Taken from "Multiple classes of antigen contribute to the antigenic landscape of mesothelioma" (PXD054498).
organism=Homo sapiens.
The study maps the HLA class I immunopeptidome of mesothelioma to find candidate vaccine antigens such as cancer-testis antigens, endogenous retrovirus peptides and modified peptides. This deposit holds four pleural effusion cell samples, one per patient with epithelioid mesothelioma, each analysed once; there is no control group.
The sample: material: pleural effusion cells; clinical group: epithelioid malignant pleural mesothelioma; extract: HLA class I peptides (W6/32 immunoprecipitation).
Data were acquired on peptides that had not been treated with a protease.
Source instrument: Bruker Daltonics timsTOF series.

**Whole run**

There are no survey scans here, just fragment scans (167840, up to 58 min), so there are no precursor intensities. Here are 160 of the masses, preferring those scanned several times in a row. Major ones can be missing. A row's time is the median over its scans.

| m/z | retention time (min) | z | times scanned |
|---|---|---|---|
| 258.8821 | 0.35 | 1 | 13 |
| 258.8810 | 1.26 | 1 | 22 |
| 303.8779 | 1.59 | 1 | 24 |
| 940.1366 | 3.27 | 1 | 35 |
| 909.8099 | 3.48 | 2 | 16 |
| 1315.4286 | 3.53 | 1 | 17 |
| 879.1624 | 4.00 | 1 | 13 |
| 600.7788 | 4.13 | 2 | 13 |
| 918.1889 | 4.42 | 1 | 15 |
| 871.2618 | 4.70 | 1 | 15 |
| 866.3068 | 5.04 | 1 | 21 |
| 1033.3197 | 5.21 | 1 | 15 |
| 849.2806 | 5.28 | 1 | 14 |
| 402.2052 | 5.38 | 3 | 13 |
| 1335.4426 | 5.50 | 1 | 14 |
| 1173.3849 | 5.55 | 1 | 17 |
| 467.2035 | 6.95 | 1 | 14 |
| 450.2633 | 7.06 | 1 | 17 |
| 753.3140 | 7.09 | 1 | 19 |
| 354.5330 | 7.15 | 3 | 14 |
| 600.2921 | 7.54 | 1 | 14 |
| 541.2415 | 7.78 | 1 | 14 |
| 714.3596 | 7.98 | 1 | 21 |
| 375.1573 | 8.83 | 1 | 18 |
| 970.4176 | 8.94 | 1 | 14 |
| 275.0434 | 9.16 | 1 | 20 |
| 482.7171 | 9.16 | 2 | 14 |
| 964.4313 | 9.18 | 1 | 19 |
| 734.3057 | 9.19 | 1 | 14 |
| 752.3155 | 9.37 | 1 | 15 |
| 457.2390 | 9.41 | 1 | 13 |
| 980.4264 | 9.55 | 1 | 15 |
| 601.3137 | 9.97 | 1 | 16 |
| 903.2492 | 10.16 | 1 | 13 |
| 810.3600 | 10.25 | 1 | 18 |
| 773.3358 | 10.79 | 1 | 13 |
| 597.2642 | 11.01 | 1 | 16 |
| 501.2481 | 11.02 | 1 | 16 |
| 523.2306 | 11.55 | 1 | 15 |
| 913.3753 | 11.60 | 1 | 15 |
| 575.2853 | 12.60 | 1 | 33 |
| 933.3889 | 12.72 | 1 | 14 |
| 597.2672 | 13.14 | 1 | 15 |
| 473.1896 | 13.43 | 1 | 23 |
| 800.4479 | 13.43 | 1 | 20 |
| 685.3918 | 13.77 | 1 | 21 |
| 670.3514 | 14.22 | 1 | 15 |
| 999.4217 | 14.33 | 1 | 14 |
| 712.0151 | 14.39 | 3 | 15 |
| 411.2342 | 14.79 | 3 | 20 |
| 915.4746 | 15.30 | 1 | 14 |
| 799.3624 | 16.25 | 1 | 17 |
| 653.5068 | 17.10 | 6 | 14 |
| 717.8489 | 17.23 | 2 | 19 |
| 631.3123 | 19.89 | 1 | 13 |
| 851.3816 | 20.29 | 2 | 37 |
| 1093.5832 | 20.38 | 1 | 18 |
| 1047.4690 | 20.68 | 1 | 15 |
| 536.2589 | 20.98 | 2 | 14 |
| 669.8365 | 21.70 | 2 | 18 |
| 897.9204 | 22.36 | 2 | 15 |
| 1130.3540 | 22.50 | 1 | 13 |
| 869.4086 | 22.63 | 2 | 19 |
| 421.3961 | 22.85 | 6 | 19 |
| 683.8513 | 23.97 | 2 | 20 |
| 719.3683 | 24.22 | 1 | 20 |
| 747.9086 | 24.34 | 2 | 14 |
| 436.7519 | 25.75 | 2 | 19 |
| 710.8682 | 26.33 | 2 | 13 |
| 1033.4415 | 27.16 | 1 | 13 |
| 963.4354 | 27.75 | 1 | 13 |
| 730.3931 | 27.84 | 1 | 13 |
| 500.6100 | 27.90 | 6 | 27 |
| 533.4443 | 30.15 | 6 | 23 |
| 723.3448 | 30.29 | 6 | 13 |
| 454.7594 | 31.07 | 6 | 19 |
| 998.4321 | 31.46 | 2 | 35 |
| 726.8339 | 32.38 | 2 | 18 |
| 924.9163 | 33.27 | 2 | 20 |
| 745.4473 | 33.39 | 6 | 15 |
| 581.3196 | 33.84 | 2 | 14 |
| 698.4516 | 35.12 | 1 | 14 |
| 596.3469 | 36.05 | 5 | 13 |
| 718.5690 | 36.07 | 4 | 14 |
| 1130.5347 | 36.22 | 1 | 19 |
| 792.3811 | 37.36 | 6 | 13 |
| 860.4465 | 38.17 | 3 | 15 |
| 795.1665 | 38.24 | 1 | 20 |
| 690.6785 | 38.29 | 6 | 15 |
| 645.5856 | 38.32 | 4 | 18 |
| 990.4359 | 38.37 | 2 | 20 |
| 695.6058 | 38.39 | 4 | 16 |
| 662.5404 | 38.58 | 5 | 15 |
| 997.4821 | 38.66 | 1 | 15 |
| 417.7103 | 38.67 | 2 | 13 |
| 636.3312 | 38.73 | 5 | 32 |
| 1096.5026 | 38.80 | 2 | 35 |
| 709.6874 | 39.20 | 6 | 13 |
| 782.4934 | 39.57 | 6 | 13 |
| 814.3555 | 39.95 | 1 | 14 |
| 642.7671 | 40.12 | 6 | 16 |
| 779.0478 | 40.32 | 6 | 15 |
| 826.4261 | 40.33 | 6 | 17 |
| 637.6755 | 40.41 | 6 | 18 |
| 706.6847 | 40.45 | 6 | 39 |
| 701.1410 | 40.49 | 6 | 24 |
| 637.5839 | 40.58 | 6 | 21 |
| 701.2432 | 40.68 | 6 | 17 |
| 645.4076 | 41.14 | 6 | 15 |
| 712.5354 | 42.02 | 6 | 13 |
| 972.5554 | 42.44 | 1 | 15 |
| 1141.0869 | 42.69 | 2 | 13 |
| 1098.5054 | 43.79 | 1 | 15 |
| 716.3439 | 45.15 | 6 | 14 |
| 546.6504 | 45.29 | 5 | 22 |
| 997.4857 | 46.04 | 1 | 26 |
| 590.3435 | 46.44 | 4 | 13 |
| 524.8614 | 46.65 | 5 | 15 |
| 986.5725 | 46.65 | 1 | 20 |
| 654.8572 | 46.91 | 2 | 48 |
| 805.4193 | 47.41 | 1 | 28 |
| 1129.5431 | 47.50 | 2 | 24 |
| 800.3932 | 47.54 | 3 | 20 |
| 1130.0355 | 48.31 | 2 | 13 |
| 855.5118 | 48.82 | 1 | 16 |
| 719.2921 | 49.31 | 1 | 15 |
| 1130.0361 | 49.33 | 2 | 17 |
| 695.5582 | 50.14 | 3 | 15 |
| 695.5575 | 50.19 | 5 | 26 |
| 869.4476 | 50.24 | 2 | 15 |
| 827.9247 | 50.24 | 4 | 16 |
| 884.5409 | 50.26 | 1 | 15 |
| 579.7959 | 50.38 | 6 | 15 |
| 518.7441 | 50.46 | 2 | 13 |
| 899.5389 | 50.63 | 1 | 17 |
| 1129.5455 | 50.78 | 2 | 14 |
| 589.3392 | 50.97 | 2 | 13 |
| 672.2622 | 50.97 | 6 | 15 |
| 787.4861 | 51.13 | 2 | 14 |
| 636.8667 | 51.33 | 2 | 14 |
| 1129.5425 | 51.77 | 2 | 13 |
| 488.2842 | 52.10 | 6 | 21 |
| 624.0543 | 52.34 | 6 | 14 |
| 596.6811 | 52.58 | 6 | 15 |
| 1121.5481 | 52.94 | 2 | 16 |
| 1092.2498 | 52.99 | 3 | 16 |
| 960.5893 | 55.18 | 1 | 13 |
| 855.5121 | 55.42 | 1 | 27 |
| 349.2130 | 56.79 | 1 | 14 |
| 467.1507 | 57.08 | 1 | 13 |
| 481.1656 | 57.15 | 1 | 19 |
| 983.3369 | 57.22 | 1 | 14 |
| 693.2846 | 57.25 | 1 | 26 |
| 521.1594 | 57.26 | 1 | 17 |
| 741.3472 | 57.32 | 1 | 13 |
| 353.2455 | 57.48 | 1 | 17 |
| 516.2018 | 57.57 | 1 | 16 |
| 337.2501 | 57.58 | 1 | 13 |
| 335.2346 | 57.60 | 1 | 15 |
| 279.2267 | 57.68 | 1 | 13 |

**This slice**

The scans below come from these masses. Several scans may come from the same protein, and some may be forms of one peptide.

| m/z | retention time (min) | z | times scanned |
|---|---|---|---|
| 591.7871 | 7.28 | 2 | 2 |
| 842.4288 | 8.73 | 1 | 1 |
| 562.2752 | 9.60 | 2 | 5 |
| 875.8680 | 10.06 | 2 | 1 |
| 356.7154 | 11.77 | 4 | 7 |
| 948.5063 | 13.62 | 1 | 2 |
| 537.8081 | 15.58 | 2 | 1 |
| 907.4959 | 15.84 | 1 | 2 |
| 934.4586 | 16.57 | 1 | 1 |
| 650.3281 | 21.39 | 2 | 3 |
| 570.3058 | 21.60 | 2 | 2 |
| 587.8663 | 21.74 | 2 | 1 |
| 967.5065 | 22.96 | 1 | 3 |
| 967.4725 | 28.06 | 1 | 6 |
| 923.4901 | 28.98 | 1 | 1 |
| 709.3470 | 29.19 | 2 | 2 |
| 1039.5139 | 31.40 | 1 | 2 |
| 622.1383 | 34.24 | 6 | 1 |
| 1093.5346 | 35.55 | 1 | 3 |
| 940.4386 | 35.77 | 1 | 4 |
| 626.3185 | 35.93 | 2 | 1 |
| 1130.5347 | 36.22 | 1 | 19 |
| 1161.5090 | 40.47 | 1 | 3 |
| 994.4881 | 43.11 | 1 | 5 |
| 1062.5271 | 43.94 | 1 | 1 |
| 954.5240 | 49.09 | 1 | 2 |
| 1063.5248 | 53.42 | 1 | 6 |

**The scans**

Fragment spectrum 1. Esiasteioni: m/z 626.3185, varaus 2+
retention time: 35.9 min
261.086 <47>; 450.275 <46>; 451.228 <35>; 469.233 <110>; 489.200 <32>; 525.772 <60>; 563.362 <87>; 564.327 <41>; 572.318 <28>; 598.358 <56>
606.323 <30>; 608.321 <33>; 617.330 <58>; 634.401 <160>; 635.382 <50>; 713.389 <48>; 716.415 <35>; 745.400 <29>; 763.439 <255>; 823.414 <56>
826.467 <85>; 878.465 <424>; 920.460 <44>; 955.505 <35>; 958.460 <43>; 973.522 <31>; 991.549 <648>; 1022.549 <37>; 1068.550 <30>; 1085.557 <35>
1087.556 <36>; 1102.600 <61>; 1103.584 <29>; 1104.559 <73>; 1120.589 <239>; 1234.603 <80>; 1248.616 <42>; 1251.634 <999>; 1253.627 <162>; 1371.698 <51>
Matches:
1. MELDEALRKF, probability 99%
From: IQ motif and SEC7 domain-containing protein 1 (IQSEC1, Q6DN90) (or a close relative)
Assignments:
m/z 261.086: b_2
m/z 450.275: y_3
m/z 489.200: b_4
m/z 563.362: y_4
m/z 634.401: y_5
m/z 763.439: y_6
m/z 878.465: y_7
m/z 958.460: b_8
m/z 991.549: y_8
m/z 1068.550: b_9-H2O
m/z 1120.589: y_9
m/z 1251.634: parent

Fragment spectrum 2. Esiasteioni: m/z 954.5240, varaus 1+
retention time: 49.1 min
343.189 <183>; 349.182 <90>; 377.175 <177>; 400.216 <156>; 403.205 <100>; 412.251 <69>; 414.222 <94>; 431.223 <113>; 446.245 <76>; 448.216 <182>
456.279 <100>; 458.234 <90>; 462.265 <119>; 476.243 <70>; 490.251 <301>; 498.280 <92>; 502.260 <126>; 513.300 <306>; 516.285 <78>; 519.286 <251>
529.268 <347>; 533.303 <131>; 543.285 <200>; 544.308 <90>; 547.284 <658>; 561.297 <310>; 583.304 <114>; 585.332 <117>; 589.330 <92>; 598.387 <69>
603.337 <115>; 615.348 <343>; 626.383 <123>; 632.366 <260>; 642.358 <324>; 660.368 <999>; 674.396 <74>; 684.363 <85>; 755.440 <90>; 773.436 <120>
Matches:
1. AVATGLFLY, probability 99%
From: Zinc transporter ZIP4 (SLC39A4, Q6P5W5)
Assignments:
m/z 343.189: b_4
m/z 400.216: b_5
m/z 513.300: b_6
m/z 632.366: a_7
m/z 642.358: b_7-H2O
m/z 660.368: b_7
m/z 755.440: b_8-H2O

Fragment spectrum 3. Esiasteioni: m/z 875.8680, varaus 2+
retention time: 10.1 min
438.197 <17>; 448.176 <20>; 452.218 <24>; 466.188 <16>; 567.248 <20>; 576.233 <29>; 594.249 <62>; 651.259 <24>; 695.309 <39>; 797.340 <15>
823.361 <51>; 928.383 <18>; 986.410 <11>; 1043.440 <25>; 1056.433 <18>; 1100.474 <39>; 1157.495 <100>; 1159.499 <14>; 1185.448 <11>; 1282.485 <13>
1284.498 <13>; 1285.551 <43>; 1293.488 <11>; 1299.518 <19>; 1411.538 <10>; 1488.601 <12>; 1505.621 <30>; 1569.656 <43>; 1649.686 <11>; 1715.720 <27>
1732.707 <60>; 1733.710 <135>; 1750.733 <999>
Matches:
1. TGSGYQGGGYQQDNRY, probability 99%
From: Protein FAM98A (FAM98A, Q8NCA5)
Assignments:
m/z 438.197: a_5
m/z 448.176: b_5-H2O
m/z 452.218: y_3
m/z 466.188: b_5
m/z 567.248: y_4
m/z 576.233: b_6-H2O
m/z 594.249: b_6
m/z 651.259: b_7
m/z 695.309: y_5
m/z 823.361: y_6
m/z 928.383: b_10
m/z 986.410: y_7
m/z 1043.440: y_8
m/z 1056.433: b_11
m/z 1100.474: y_9
m/z 1157.495: y_10
m/z 1282.485: b_13-NH3
m/z 1285.551: y_11
m/z 1299.518: b_13
m/z 1488.601: y_13-NH3
m/z 1505.621: y_13
m/z 1569.656: b_15
m/z 1649.686: y_15
m/z 1750.733: parent

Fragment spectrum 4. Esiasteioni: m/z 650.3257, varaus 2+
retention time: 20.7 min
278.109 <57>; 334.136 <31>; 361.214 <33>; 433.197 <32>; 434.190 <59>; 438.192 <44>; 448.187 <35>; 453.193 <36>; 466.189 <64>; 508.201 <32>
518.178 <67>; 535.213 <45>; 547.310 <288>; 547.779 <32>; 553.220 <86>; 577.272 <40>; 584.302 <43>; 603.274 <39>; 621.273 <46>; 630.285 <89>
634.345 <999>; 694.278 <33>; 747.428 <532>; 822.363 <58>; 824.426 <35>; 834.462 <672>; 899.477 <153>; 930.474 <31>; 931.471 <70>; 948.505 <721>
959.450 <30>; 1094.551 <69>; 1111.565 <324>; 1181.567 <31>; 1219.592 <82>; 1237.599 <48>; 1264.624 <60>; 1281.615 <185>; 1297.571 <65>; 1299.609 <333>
Matches:
1. TSYNSISSVVSR, probability 99%
From: Death-associated protein kinase 1 (DAPK1, P53355)
Assignments:
m/z 278.109: internal-YN
m/z 334.136: b_3-H2O
m/z 361.214: y_3
m/z 438.192: a_4
m/z 466.189: b_4
m/z 535.213: b_5-H2O
m/z 547.310: y_5
m/z 553.220: b_5
m/z 634.345: y_6
m/z 747.428: y_7
m/z 822.363: b_8-H2O
m/z 834.462: y_8
m/z 931.471: y_9-NH3
m/z 948.505: y_9
m/z 1111.565: y_10
m/z 1181.567: y_11-NH3

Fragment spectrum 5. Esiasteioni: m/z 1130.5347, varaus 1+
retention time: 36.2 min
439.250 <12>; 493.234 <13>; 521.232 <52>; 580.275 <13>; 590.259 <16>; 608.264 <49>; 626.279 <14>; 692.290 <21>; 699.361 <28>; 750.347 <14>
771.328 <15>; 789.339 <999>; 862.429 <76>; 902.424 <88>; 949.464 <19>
Matches:
1. EVIPPYYSY, probability 99%
From: Tyrosyl-DNA phosphodiesterase 2 (TDP2, O95551)
Assignments:
m/z 439.250: b_4
m/z 521.232: internal-PPYY
m/z 608.264: internal-PPYYS
m/z 692.290: y_5
m/z 699.361: b_6
m/z 771.328: y_6-H2O
m/z 789.339: y_6
m/z 862.429: b_7
m/z 902.424: y_7
m/z 949.464: b_8

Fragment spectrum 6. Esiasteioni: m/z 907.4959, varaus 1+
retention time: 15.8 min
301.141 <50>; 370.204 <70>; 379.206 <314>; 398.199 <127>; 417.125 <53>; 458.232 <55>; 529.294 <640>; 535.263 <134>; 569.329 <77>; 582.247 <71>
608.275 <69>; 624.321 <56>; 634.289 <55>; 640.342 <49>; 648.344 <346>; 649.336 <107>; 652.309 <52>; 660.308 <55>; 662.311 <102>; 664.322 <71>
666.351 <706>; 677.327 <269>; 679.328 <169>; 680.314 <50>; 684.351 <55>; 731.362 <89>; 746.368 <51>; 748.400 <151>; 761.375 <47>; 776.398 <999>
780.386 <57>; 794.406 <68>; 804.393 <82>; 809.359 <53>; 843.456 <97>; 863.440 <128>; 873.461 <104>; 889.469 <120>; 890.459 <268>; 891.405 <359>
Matches:
1. IQHPSNVL, probability 99%
From: Heterogeneous nuclear ribonucleoprotein L (HNRNPL, P14866)
Assignments:
m/z 379.206: b_3
m/z 398.199: internal-PSNV
m/z 529.294: y_5
m/z 648.344: y_6-H2O
m/z 649.336: a_6
m/z 660.308: b_6-NH3
m/z 666.351: y_6
m/z 677.327: b_6
m/z 748.400: a_7
m/z 776.398: b_7
m/z 794.406: y_7
m/z 890.459: parent-NH3

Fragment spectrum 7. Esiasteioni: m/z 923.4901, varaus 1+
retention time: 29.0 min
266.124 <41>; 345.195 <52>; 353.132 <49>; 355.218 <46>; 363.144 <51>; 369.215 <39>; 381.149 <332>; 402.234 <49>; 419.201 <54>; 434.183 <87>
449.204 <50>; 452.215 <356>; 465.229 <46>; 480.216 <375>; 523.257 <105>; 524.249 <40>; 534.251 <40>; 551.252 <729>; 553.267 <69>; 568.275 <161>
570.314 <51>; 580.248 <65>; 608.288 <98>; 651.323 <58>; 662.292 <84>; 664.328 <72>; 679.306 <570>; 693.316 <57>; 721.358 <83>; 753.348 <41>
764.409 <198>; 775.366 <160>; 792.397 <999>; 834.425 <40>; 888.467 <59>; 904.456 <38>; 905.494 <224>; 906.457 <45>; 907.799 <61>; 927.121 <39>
Matches:
1. GHADVAQLL, probability 99%
From: Death-associated protein kinase 1 (DAPK1, P53355)
Assignments:
m/z 266.124: b_3
m/z 363.144: b_4-H2O
m/z 381.149: b_4
m/z 452.215: a_5
m/z 480.216: b_5
m/z 523.257: a_6
m/z 551.252: b_6
m/z 651.323: a_7
m/z 662.292: b_7-NH3
m/z 679.306: b_7
m/z 764.409: a_8
m/z 775.366: b_8-NH3
m/z 792.397: b_8
m/z 905.494: parent-H2O
m/z 906.457: parent-NH3

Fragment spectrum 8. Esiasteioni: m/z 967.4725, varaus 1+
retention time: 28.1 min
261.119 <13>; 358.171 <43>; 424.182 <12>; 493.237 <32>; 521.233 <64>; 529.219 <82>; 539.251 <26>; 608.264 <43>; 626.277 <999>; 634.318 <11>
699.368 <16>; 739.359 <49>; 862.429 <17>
Compared with scan 5, the neutral mass is about 163.06 Da lighter. Recurring here: scan 5's b_6 and b_7. Shifted by that mass: scan 5's y_5 to 529.219 (y_4 here), y_6 to 626.277 (y_5 here), y_7 to 739.359 (y_6 here).
Matches:
1. EVIPPYYS, probability 98%
From: Tyrosyl-DNA phosphodiesterase 2 (TDP2, O95551)
Assignments:
m/z 261.119: internal-PY
m/z 358.171: internal-PPY
m/z 424.182: internal-PYY
m/z 521.233: internal-PPYY
m/z 529.219: y_4
m/z 608.264: y_5-H2O
m/z 626.277: y_5
m/z 699.368: b_6
m/z 739.359: y_6
m/z 862.429: b_7

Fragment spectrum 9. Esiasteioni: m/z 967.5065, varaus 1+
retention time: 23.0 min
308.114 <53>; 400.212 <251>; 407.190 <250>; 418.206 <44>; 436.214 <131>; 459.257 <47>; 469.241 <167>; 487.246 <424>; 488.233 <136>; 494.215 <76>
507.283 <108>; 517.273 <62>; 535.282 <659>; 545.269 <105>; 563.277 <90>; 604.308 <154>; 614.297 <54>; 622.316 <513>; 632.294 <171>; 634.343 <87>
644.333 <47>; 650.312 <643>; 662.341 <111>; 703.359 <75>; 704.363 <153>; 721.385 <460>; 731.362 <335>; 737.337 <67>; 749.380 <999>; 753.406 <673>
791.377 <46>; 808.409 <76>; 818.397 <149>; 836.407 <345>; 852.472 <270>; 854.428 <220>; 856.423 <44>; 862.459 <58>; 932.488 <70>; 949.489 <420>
Matches:
1. DVKGSYVSI, probability 99%
From: Spliceosome RNA helicase DDX39B (DDX39B, Q13838)
Assignments:
m/z 400.212: b_4
m/z 407.190: internal-GSYV
m/z 436.214: internal-KGSY
m/z 459.257: a_5
m/z 469.241: b_5-H2O
m/z 487.246: b_5
m/z 622.316: a_6
m/z 632.294: b_6-H2O
m/z 650.312: b_6
m/z 721.385: a_7
m/z 731.362: b_7-H2O
m/z 749.380: b_7
m/z 753.406: y_7
m/z 808.409: a_8
m/z 818.397: b_8-H2O
m/z 836.407: b_8
m/z 852.472: y_8
m/z 949.489: parent-H2O

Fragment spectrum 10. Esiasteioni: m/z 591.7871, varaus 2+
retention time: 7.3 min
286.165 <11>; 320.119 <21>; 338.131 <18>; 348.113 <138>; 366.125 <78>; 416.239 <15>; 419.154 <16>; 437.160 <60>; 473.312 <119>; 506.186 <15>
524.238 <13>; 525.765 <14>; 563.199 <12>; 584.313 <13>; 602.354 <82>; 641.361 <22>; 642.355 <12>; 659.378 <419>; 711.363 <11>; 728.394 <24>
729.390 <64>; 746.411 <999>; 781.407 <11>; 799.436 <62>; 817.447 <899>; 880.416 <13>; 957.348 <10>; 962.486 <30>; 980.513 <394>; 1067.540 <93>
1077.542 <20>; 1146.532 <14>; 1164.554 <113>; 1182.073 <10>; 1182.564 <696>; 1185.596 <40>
Matches:
1. DSYASGEGLKR, probability 99%
From: IQ motif and SEC7 domain-containing protein 1 (IQSEC1, Q6DN90)
Assignments:
m/z 338.131: a_3
m/z 348.113: b_3-H2O
m/z 366.125: b_3
m/z 419.154: b_4-H2O
m/z 437.160: b_4
m/z 473.312: y_4
m/z 506.186: b_5-H2O
m/z 525.765: y_10-NH3++
m/z 563.199: b_6-H2O
m/z 602.354: y_5
m/z 641.361: y_6-H2O
m/z 642.355: y_6-NH3
m/z 659.378: y_6
m/z 728.394: y_7-H2O
m/z 729.390: y_7-NH3
m/z 746.411: y_7
m/z 799.436: y_8-H2O
m/z 817.447: y_8
m/z 962.486: y_9-H2O
m/z 980.513: y_9
m/z 1067.540: y_10
m/z 1182.564: parent

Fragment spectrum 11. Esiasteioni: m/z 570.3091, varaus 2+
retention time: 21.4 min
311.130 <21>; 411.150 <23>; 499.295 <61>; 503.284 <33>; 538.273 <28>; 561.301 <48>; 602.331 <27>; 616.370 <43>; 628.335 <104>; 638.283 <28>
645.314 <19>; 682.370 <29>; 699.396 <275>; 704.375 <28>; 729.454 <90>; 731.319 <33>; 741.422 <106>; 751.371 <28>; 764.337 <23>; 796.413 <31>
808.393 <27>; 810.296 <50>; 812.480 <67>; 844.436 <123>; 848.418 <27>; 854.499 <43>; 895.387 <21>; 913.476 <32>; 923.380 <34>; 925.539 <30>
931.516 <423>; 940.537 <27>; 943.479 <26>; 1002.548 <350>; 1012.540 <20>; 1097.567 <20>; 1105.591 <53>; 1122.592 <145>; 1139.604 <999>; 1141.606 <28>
Matches:
1. HASDLNLLTR, probability 99%
From: Death-associated protein kinase 1 (DAPK1, P53355)
Assignments:
m/z 311.130: b_6-NH3++
m/z 561.301: parent-H2O++
m/z 616.370: y_5
m/z 638.283: b_6
m/z 729.454: y_6
m/z 751.371: b_7
m/z 931.516: y_8
m/z 1002.548: y_9
m/z 1139.604: parent

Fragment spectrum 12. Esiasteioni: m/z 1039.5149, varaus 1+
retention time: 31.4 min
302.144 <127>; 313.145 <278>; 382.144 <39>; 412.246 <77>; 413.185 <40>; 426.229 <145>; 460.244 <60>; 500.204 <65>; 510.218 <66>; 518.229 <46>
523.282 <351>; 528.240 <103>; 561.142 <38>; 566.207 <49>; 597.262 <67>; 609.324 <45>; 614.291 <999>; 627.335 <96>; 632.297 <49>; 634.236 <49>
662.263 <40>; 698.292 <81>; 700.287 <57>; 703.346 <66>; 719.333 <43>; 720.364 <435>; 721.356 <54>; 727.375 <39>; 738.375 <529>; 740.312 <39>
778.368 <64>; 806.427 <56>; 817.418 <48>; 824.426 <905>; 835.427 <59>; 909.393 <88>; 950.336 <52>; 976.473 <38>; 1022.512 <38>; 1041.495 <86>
Matches:
1. SQPLPSQPW, probability 99%
From: Myc-associated zinc finger protein (MAZ, P56270)
Assignments:
m/z 302.144: y_2
m/z 313.145: b_3
m/z 426.229: b_4
m/z 523.282: b_5
m/z 597.262: y_5-NH3
m/z 614.291: y_5
m/z 720.364: b_7-H2O
m/z 721.356: b_7-NH3
m/z 727.375: y_6
m/z 738.375: b_7
m/z 817.418: b_8-H2O
m/z 824.426: y_7
m/z 835.427: b_8

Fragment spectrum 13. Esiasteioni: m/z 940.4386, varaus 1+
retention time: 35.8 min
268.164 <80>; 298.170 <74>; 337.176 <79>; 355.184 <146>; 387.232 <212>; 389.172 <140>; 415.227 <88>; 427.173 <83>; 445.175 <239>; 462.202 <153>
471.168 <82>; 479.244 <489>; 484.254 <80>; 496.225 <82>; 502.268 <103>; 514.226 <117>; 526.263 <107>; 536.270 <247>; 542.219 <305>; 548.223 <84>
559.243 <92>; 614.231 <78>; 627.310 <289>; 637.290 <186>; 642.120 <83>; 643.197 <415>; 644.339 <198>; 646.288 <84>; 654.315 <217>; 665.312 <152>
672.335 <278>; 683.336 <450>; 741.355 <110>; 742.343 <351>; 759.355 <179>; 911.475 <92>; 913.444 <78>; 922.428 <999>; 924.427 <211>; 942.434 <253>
Matches:
1. QEFGPISY, probability 99%
From: Heterogeneous nuclear ribonucleoprotein L (HNRNPL, P14866)
Assignments:
m/z 268.164: internal-GPI
m/z 298.170: internal-PIS
m/z 415.227: internal-FGPI
m/z 445.175: b_4-NH3
m/z 462.202: b_4
m/z 479.244: y_4
m/z 536.270: y_5
m/z 542.219: b_5-NH3
m/z 559.243: b_5
m/z 644.339: a_6
m/z 654.315: b_6-H2O
m/z 665.312: y_6-H2O
m/z 672.335: b_6
m/z 683.336: y_6
m/z 741.355: b_7-H2O
m/z 742.343: b_7-NH3
m/z 759.355: b_7
m/z 922.428: parent-H2O

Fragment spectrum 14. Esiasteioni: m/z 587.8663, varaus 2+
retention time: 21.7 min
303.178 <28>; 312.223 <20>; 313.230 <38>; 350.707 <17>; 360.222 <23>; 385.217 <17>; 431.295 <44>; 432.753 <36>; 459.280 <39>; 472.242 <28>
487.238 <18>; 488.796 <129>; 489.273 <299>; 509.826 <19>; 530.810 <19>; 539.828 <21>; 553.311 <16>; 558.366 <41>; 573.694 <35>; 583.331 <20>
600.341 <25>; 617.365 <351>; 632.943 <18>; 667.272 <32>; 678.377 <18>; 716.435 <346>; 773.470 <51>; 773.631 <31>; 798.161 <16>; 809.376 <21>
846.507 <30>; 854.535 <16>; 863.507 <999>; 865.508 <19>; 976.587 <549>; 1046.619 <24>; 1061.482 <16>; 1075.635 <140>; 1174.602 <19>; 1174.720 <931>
Matches:
1. VVIFVKSVQR, probability 99%
From: Spliceosome RNA helicase DDX39B (DDX39B, Q13838)
Assignments:
m/z 303.178: y_2
m/z 312.223: b_3
m/z 360.222: internal-VIF
m/z 385.217: y_3-NH3
m/z 431.295: a_4
m/z 459.280: b_4
m/z 472.242: y_4-NH3
m/z 488.796: y_8++
m/z 489.273: y_4
m/z 558.366: b_5
m/z 600.341: y_5-NH3
m/z 617.365: y_5
m/z 716.435: y_6
m/z 773.470: b_7
m/z 846.507: y_7-NH3
m/z 854.535: b_8-H2O
m/z 863.507: y_7
m/z 976.587: y_8
m/z 1075.635: y_9
m/z 1174.720: parent

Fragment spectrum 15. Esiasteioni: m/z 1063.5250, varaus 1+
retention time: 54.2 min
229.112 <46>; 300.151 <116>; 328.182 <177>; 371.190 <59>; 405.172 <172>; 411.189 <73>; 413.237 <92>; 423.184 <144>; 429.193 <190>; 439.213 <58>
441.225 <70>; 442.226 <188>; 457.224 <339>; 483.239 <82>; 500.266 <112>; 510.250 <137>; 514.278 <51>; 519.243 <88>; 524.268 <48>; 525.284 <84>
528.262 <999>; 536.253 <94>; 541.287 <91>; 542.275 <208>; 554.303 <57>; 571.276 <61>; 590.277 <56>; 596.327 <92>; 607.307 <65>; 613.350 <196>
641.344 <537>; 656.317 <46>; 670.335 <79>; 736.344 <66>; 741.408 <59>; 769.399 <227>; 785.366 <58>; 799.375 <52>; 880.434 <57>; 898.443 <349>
Matches:
1. DLVEALQEF, probability 99%
From: Heterogeneous nuclear ribonucleoprotein L (HNRNPL, P14866)
Assignments:
m/z 229.112: b_2
m/z 300.151: internal-VEA
m/z 328.182: b_3
m/z 371.190: internal-LQE
m/z 405.172: y_3-H2O
m/z 413.237: internal-LVEA
m/z 423.184: y_3
m/z 439.213: b_4-H2O
m/z 442.226: internal-EALQ
m/z 457.224: b_4
m/z 500.266: a_5
m/z 510.250: b_5-H2O
m/z 519.243: y_4-NH3
m/z 528.262: b_5
m/z 590.277: y_5-NH3
m/z 607.307: y_5
m/z 613.350: a_6
m/z 641.344: b_6
m/z 736.344: y_6
m/z 741.408: a_7
m/z 769.399: b_7
m/z 880.434: b_8-H2O
m/z 898.443: b_8

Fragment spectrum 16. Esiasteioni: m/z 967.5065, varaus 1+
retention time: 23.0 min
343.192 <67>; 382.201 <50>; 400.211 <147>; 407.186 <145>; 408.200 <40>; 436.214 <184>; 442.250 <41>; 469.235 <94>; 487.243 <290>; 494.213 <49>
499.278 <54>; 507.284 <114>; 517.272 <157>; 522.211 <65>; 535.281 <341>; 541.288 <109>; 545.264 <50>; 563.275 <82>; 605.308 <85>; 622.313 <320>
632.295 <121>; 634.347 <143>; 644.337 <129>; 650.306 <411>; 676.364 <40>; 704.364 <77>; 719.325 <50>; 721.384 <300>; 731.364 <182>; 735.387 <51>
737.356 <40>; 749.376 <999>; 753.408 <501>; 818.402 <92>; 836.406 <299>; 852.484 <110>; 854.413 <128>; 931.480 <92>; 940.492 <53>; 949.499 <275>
The same precursor as scan 9 and at about the same time. The peaks in common include that scan's b_4, b_5, b_6, b_7, b_8, y_7 and y_8.
Matches:
1. DVKGSYVSI, probability 99%
From: Spliceosome RNA helicase DDX39B (DDX39B, Q13838)
Assignments:
m/z 343.192: b_3
m/z 382.201: b_4-H2O
m/z 400.211: b_4
m/z 407.186: internal-GSYV
m/z 436.214: internal-KGSY
m/z 469.235: b_5-H2O
m/z 487.243: b_5
m/z 622.313: a_6
m/z 632.295: b_6-H2O
m/z 650.306: b_6
m/z 721.384: a_7
m/z 731.364: b_7-H2O
m/z 735.387: y_7-H2O
m/z 749.376: b_7
m/z 753.408: y_7
m/z 818.402: b_8-H2O
m/z 836.406: b_8
m/z 852.484: y_8
m/z 949.499: parent-H2O

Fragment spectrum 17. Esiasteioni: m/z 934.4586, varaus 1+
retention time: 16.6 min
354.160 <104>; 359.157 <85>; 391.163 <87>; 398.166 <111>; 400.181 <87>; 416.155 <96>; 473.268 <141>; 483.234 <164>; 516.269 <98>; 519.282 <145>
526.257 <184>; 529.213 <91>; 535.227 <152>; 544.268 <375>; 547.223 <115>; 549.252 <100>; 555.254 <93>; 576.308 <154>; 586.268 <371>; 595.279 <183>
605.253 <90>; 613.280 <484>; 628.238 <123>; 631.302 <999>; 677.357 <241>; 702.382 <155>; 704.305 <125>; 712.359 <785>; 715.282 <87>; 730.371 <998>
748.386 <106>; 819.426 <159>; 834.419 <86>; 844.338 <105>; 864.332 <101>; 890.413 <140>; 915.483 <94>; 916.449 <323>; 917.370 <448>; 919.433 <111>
Matches:
1. DAATGKSVW, probability 99%
From: Negative elongation factor E (NELFE, P18615)
Assignments:
m/z 359.157: b_4
m/z 398.166: b_5-H2O
m/z 516.269: a_6
m/z 519.282: y_4
m/z 526.257: b_6-H2O
m/z 544.268: b_6
m/z 576.308: y_5
m/z 613.280: b_7-H2O
m/z 631.302: b_7
m/z 677.357: y_6
m/z 702.382: a_8
m/z 712.359: b_8-H2O
m/z 730.371: b_8
m/z 748.386: y_7
m/z 819.426: y_8
m/z 916.449: parent-H2O

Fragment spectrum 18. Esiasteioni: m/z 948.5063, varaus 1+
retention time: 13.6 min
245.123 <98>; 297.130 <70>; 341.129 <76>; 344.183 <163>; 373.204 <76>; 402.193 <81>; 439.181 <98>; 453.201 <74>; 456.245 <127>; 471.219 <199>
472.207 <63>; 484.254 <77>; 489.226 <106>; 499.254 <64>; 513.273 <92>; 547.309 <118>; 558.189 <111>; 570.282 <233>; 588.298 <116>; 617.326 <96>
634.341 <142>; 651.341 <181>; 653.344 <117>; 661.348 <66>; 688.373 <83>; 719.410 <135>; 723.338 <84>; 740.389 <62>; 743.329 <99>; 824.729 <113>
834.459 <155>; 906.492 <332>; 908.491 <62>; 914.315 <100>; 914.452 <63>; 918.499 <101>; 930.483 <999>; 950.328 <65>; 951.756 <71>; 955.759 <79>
Compared with scan 4, this peptide measures about 351.14 Da lighter. The peaks in common include that scan's y_5, y_6 and y_8.
Matches:
1. NSISSVVSR, probability 99%
From: Death-associated protein kinase 1 (DAPK1, P53355)
Assignments:
m/z 373.204: internal-SSVV
m/z 402.193: b_4
m/z 471.219: b_5-H2O
m/z 472.207: b_5-NH3
m/z 489.226: b_5
m/z 547.309: y_5
m/z 570.282: b_6-H2O
m/z 588.298: b_6
m/z 617.326: y_6-NH3
m/z 634.341: y_6
m/z 834.459: y_8
m/z 930.483: parent-H2O

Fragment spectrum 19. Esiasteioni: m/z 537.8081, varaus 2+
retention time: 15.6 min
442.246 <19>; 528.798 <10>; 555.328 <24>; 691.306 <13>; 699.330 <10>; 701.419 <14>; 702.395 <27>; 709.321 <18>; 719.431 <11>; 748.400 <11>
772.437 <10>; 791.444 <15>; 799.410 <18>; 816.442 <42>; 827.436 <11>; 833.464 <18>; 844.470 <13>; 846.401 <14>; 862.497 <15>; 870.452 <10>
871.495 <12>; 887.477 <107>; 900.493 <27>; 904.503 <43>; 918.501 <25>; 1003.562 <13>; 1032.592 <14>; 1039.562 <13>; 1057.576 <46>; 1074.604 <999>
Matches:
1. AVANFIRQR, probability 99%
From: DDRGK domain-containing protein 1 (DDRGK1, Q96HY6)
Assignments:
m/z 442.246: y_3-NH3
m/z 528.798: parent-H2O++
m/z 555.328: y_4-NH3
m/z 702.395: y_5-NH3
m/z 719.431: y_5
m/z 772.437: b_7
m/z 816.442: y_6-NH3
m/z 833.464: y_6
m/z 887.477: y_7-NH3
m/z 900.493: b_8
m/z 904.503: y_7
m/z 1003.562: y_8
m/z 1074.604: parent

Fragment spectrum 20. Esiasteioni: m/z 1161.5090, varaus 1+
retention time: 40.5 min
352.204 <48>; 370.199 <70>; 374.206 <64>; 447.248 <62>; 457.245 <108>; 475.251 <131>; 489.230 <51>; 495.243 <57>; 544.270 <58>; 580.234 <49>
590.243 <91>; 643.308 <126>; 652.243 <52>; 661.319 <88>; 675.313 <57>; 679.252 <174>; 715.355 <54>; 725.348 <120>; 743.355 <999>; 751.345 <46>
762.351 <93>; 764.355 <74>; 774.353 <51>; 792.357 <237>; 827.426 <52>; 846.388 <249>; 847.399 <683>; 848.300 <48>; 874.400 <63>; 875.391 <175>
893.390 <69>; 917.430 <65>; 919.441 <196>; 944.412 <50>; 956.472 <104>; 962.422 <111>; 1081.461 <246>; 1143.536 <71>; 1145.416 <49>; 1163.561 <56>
Matches:
1. DTAMPYLTSY, probability 99%
From: YTH domain-containing family protein 2 (YTHDF2, Q9Y5A9)
Assignments:
m/z 374.206: internal-PYL
m/z 475.251: internal-PYLT
m/z 679.252: b_6
m/z 725.348: y_6-H2O
m/z 743.355: y_6
m/z 764.355: a_7
m/z 774.353: b_7-H2O
m/z 792.357: b_7
m/z 874.400: y_7
m/z 875.391: b_8-H2O
m/z 893.390: b_8
m/z 962.422: b_9-H2O
m/z 1143.536: parent-H2O

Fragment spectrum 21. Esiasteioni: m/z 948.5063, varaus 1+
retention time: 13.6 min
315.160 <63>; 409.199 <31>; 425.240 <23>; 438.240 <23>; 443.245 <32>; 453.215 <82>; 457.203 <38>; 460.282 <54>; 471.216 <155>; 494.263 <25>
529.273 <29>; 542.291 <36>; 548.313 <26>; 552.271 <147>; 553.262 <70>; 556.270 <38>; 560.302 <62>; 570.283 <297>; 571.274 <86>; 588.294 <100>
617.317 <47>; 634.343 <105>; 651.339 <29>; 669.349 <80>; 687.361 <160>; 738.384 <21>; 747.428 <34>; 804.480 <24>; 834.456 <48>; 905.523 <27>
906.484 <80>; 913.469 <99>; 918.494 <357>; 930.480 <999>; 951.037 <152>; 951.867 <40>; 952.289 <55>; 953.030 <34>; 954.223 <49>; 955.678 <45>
The same precursor as scan 18 and at about the same time. The peaks in common include scan 18's b_6, y_6 and y_8.
Matches:
1. NSISSVVSR, probability 99%
From: Death-associated protein kinase 1 (DAPK1, P53355)
Assignments:
m/z 315.160: b_3
m/z 460.282: y_4
m/z 471.216: b_5-H2O
m/z 560.302: a_6
m/z 570.283: b_6-H2O
m/z 588.294: b_6
m/z 617.317: y_6-NH3
m/z 634.343: y_6
m/z 669.349: b_7-H2O
m/z 687.361: b_7
m/z 747.428: y_7
m/z 834.456: y_8
m/z 930.480: parent-H2O

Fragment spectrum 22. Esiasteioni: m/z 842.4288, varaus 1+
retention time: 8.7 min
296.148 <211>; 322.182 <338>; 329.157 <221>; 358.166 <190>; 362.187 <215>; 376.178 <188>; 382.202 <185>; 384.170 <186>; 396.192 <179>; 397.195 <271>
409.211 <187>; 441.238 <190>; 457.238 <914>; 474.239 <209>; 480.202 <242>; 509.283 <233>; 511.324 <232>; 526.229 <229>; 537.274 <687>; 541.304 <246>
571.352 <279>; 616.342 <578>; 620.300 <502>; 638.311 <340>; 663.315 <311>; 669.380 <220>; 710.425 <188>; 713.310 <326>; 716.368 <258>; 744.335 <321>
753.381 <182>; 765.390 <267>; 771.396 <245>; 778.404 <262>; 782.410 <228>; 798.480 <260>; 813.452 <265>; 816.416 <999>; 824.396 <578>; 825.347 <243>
Matches:
1. AHISGATSV, probability 99%
From: Nucleolar RNA helicase 2 (DDX21, Q9NR30)
Assignments:
m/z 322.182: b_3
m/z 409.211: b_4
m/z 537.274: b_6
m/z 616.342: y_7-H2O
m/z 620.300: b_7-H2O
m/z 638.311: b_7
m/z 753.381: y_8-H2O
m/z 771.396: y_8
m/z 824.396: parent-H2O

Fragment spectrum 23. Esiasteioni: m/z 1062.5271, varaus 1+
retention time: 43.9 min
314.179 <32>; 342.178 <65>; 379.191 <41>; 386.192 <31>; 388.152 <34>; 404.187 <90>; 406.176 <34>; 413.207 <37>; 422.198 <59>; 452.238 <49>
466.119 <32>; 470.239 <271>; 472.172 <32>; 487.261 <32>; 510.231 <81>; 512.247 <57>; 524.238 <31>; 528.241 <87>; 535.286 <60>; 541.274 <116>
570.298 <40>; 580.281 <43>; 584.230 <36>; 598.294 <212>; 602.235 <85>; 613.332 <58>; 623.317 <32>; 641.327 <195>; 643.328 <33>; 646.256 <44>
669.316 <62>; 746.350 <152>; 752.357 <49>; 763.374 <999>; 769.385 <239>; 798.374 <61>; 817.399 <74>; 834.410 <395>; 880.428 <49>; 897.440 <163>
Matches:
1. EVAPMLQQF, probability 99%
From: Transportin-1 (TNPO1, Q92973) (or a close relative)
Assignments:
m/z 342.178: internal-PML
m/z 379.191: b_4-H2O
m/z 404.187: y_3-H2O
m/z 422.198: y_3
m/z 470.239: internal-PMLQ
m/z 510.231: b_5-H2O
m/z 528.241: b_5
m/z 535.286: y_4
m/z 598.294: internal-PMLQQ
m/z 613.332: a_6
m/z 623.317: b_6-H2O
m/z 641.327: b_6
m/z 746.350: y_6-NH3
m/z 752.357: b_7-NH3
m/z 763.374: y_6
m/z 769.385: b_7
m/z 834.410: y_7
m/z 897.440: b_8

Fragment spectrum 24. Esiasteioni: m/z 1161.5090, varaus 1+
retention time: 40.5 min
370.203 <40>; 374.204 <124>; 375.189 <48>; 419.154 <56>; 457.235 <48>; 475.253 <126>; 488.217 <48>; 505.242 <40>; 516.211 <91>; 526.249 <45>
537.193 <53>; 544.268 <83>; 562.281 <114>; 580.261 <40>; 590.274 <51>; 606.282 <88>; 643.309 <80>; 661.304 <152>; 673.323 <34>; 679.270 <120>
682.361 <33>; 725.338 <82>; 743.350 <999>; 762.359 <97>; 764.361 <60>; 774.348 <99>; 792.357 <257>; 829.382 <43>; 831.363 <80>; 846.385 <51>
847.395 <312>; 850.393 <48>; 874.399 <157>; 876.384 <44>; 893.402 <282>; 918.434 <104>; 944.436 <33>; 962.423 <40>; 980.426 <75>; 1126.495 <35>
Same precursor as scan 20 and at about the same time. Recurring here: scan 20's b_7, b_8, y_6 and y_7.
Matches:
1. DTAMPYLTSY, probability 99%
From: YTH domain-containing family protein 2 (YTHDF2, Q9Y5A9)
Assignments:
m/z 374.204: internal-PYL
m/z 419.154: b_4
m/z 475.253: internal-PYLT
m/z 488.217: a_5
m/z 505.242: internal-MPYL
m/z 516.211: b_5
m/z 562.281: internal-PYLTS
m/z 679.270: b_6
m/z 725.338: y_6-H2O
m/z 743.350: y_6
m/z 764.361: a_7
m/z 774.348: b_7-H2O
m/z 792.357: b_7
m/z 874.399: y_7
m/z 893.402: b_8
m/z 962.423: b_9-H2O
m/z 980.426: b_9

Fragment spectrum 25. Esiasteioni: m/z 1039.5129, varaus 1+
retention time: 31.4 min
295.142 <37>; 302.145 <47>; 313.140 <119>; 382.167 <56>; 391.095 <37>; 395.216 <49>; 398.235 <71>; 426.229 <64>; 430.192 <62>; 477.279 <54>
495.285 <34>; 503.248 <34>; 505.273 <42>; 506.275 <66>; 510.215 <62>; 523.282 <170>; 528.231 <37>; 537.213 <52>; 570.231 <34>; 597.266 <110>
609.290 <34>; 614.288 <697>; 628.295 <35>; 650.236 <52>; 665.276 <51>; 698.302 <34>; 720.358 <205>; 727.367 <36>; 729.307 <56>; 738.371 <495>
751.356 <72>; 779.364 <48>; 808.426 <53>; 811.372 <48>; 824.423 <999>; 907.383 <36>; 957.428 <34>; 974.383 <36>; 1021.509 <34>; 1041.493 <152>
Same precursor as scan 12 and at about the same time. Recurring here: scan 12's b_3, b_4, b_5, b_7, y_2, y_5, y_6 and y_7.
Matches:
1. SQPLPSQPW, probability 99%
From: Myc-associated zinc finger protein (MAZ, P56270)
Assignments:
m/z 302.145: y_2
m/z 313.140: b_3
m/z 398.235: a_4
m/z 426.229: b_4
m/z 430.192: y_3
m/z 495.285: a_5
m/z 505.273: b_5-H2O
m/z 523.282: b_5
m/z 597.266: y_5-NH3
m/z 614.288: y_5
m/z 720.358: b_7-H2O
m/z 727.367: y_6
m/z 738.371: b_7
m/z 824.423: y_7
m/z 1021.509: parent-H2O

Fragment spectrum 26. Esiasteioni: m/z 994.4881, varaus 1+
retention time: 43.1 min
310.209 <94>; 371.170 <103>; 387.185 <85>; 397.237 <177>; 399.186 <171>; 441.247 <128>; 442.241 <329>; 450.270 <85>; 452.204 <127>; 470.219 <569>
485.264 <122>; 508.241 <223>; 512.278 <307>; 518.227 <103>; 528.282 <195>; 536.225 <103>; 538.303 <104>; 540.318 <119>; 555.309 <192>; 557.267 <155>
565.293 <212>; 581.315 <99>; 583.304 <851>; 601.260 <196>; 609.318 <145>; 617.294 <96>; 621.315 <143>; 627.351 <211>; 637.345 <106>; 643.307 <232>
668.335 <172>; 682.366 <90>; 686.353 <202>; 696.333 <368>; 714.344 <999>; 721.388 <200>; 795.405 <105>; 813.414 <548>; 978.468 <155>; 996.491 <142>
Matches:
1. ADSPVLMVY, probability 99%
From: Heterogeneous nuclear ribonucleoprotein L (HNRNPL, P14866)
Assignments:
m/z 310.209: internal-PVL
m/z 397.237: internal-SPVL
m/z 399.186: internal-DSPV
m/z 441.247: internal-PVLM
m/z 452.204: b_5-H2O
m/z 470.219: b_5
m/z 540.318: internal-PVLMV
m/z 555.309: a_6
m/z 565.293: b_6-H2O
m/z 583.304: b_6
m/z 686.353: a_7
m/z 696.333: b_7-H2O
m/z 714.344: b_7
m/z 721.388: y_6
m/z 795.405: b_8-H2O
m/z 813.414: b_8

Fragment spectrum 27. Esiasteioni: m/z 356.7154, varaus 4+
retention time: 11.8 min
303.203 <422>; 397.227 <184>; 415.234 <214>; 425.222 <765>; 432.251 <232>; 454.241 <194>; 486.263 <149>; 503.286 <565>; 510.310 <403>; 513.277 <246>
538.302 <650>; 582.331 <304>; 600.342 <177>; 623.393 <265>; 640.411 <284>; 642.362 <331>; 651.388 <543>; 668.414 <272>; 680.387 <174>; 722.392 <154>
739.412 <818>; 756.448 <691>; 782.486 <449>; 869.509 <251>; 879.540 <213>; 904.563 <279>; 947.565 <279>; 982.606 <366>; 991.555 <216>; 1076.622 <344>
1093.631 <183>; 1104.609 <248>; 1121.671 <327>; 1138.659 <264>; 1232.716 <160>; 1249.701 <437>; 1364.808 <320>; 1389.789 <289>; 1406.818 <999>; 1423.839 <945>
Matches:
1. [Acetyl]-SRRLLPRAEKR, probability 99%
From: Heterogeneous nuclear ribonucleoprotein L (HNRNPL, P14866)
Assignments:
m/z 303.203: y_2
m/z 415.234: y_3-NH3
m/z 425.222: b_3-NH3
m/z 432.251: y_3
m/z 454.241: internal-PRAE
m/z 486.263: y_4-NH3
m/z 503.286: y_4
m/z 538.302: b_4-NH3
m/z 582.331: internal-PRAEK
m/z 640.411: a_5
m/z 642.362: y_5-NH3
m/z 651.388: b_5-NH3
m/z 668.414: b_5
m/z 739.412: y_6-NH3
m/z 756.448: y_6
m/z 869.509: y_7
m/z 904.563: b_7-NH3
m/z 982.606: y_8
m/z 1093.631: a_9
m/z 1104.609: b_9-NH3
m/z 1121.671: b_9
m/z 1138.659: y_9
m/z 1232.716: b_10-NH3
m/z 1249.701: b_10
m/z 1423.839: parent

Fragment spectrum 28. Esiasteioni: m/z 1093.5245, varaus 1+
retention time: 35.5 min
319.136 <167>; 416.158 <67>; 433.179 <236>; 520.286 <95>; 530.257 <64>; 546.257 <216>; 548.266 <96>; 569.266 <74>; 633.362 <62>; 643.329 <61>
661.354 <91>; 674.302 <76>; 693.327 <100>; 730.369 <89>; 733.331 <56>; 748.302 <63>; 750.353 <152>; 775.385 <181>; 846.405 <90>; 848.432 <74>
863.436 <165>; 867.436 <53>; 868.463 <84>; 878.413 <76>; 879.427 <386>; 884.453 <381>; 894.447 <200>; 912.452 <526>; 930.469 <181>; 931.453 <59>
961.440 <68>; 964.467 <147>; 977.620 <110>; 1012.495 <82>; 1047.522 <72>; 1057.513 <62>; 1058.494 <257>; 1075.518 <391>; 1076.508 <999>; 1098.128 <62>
Matches:
1. ETLGFLNHY, probability 99%
From: Heterogeneous nuclear ribonucleoprotein L (HNRNPL, P14866)
Assignments:
m/z 319.136: y_2
m/z 433.179: y_3
m/z 530.257: b_5-H2O
m/z 546.257: y_4
m/z 548.266: b_5
m/z 633.362: a_6
m/z 643.329: b_6-H2O
m/z 661.354: b_6
m/z 693.327: y_5
m/z 733.331: y_6-NH3
m/z 750.353: y_6
m/z 775.385: b_7
m/z 846.405: y_7-NH3
m/z 863.436: y_7
m/z 884.453: a_8
m/z 894.447: b_8-H2O
m/z 912.452: b_8
m/z 964.467: y_8
m/z 1075.518: parent-H2O
m/z 1076.508: parent-NH3

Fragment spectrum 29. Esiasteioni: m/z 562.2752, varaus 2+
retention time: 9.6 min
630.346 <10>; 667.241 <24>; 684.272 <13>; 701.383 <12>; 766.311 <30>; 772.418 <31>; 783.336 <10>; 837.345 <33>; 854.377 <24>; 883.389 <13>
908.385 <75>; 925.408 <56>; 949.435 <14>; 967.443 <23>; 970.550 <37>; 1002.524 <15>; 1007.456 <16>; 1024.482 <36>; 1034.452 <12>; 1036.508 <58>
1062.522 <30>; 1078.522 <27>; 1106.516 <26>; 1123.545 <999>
Matches: unidentified

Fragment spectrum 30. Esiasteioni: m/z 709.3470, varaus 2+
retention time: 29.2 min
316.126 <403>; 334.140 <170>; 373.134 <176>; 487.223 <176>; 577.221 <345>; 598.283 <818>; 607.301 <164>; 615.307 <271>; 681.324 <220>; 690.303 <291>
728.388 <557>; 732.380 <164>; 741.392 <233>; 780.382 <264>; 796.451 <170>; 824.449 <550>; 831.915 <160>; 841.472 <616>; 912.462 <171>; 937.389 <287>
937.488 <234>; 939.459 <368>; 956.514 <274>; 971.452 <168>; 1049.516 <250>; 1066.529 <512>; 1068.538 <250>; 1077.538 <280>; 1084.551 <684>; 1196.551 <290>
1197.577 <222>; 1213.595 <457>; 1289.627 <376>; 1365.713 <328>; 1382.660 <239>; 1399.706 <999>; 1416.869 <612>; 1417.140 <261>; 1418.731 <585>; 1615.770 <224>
Matches:
1. QEKTQILNEEW, probability 99%
From: Histone-lysine N-methyltransferase EZH1 (EZH1, Q92800)
Assignments:
m/z 316.126: y_2-H2O
m/z 334.140: y_2
m/z 373.134: internal-NEE
m/z 577.221: y_4
m/z 598.283: b_5-NH3
m/z 607.301: b_10++
m/z 615.307: b_5
m/z 690.303: y_5
m/z 728.388: b_6
m/z 824.449: b_7-NH3
m/z 841.472: b_7
m/z 1084.551: b_9
m/z 1213.595: b_10
m/z 1289.627: y_10

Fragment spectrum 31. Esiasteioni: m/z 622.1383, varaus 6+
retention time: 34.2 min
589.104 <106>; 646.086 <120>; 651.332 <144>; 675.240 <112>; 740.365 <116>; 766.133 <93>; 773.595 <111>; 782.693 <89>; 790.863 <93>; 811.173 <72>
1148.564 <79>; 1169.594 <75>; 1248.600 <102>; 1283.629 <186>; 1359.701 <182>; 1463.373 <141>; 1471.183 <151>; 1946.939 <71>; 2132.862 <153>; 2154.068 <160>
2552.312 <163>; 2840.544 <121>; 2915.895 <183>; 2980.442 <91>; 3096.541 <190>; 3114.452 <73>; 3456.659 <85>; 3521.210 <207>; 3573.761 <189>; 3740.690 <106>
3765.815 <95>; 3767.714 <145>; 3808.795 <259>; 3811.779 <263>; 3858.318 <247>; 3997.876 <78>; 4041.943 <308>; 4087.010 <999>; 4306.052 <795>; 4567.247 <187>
Matches: no peptide assigned

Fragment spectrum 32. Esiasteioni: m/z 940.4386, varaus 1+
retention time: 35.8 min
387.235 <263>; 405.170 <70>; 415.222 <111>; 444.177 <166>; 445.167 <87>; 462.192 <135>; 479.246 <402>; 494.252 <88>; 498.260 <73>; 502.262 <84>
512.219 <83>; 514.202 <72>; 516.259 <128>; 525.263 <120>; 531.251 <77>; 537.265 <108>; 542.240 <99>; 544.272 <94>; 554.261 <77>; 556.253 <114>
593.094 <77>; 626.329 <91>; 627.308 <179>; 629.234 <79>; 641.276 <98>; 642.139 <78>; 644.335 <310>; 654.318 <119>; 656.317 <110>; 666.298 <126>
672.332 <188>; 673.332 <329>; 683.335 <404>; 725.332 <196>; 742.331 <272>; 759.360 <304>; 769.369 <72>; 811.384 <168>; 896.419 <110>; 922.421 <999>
The same precursor as scan 13 and at about the same time. Recurring here: that scan's b_4, b_6, b_7, y_4 and y_6.
Matches:
1. QEFGPISY, probability 99%
From: Heterogeneous nuclear ribonucleoprotein L (HNRNPL, P14866)
Assignments:
m/z 405.170: b_3
m/z 444.177: b_4-H2O
m/z 445.167: b_4-NH3
m/z 462.192: b_4
m/z 479.246: y_4
m/z 644.335: a_6
m/z 654.318: b_6-H2O
m/z 672.332: b_6
m/z 683.335: y_6
m/z 742.331: b_7-NH3
m/z 759.360: b_7
m/z 922.421: parent-H2O

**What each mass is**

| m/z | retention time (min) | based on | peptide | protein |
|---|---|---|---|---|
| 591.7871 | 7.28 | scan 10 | DSYASGEGLKR | IQSEC1 |
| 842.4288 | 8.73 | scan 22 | AHISGATSV | DDX21 |
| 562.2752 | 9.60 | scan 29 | unassigned | - |
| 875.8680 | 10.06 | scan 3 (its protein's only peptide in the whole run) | TGSGYQGGGYQQDNRY | FAM98A (rests on one peptide) |
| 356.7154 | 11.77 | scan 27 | [Acetyl]-SRRLLPRAEKR | HNRNPL |
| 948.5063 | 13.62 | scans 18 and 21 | NSISSVVSR | DAPK1 |
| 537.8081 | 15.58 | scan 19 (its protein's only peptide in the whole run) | AVANFIRQR | DDRGK1 (rests on one peptide) |
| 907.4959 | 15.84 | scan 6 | IQHPSNVL | HNRNPL |
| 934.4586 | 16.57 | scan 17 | DAATGKSVW | NELFE |
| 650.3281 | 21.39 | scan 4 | TSYNSISSVVSR | DAPK1 |
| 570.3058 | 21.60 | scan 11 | HASDLNLLTR | DAPK1 |
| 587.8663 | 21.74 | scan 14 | VVIFVKSVQR | DDX39B |
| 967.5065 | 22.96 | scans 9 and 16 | DVKGSYVSI | DDX39B |
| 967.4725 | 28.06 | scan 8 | EVIPPYYS | TDP2 |
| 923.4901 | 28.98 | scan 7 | GHADVAQLL | DAPK1 |
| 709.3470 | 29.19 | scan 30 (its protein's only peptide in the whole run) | QEKTQILNEEW | EZH1 (rests on one peptide) |
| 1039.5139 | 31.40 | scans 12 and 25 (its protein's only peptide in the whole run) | SQPLPSQPW | MAZ (rests on one peptide) |
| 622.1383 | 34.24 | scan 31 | unassigned | - |
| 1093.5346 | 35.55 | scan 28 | ETLGFLNHY | HNRNPL |
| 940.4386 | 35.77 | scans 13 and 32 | QEFGPISY | HNRNPL |
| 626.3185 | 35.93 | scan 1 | MELDEALRKF | IQSEC1 (or a close relative) |
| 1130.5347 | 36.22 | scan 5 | EVIPPYYSY | TDP2 |
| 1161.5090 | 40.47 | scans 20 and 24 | DTAMPYLTSY | YTHDF2 |
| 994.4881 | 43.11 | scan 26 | ADSPVLMVY | HNRNPL |
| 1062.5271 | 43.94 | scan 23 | EVAPMLQQF | TNPO1 (or a close relative) |
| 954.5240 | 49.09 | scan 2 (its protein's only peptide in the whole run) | AVATGLFLY | SLC39A4 (rests on one peptide) |
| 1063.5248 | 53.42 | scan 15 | DLVEALQEF | HNRNPL |

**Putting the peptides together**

- Scans 1 and 10: 2 peptides of IQ motif and SEC7 domain-containing protein 1 (IQSEC1, Q6DN90). These scans cover residues 602-611 and 909-919 of its 963 residues. 1 of the peptides could also come from a close relative.
- Scans 4, 7, 11, 18 and 21: 4 peptides of Death-associated protein kinase 1 (DAPK1, P53355). These scans cover residues 456-464, 1301-1310 and 1419-1430 of its 1430 residues.
- Scans 5 and 8: 2 peptides of Tyrosyl-DNA phosphodiesterase 2 (TDP2, O95551). These scans cover residues 152-160 of its 362 residues.
- Scans 6, 13, 15, 26, 27, 28 and 32: 6 peptides of Heterogeneous nuclear ribonucleoprotein L (HNRNPL, P14866). These scans cover residues 2-12, 117-130, 379-387, 496-503 and 557-565 of its 589 residues.
- Scans 9, 14 and 16: 2 peptides of Spliceosome RNA helicase DDX39B (DDX39B, Q13838). These scans cover residues 34-42 and 290-299 of its 428 residues.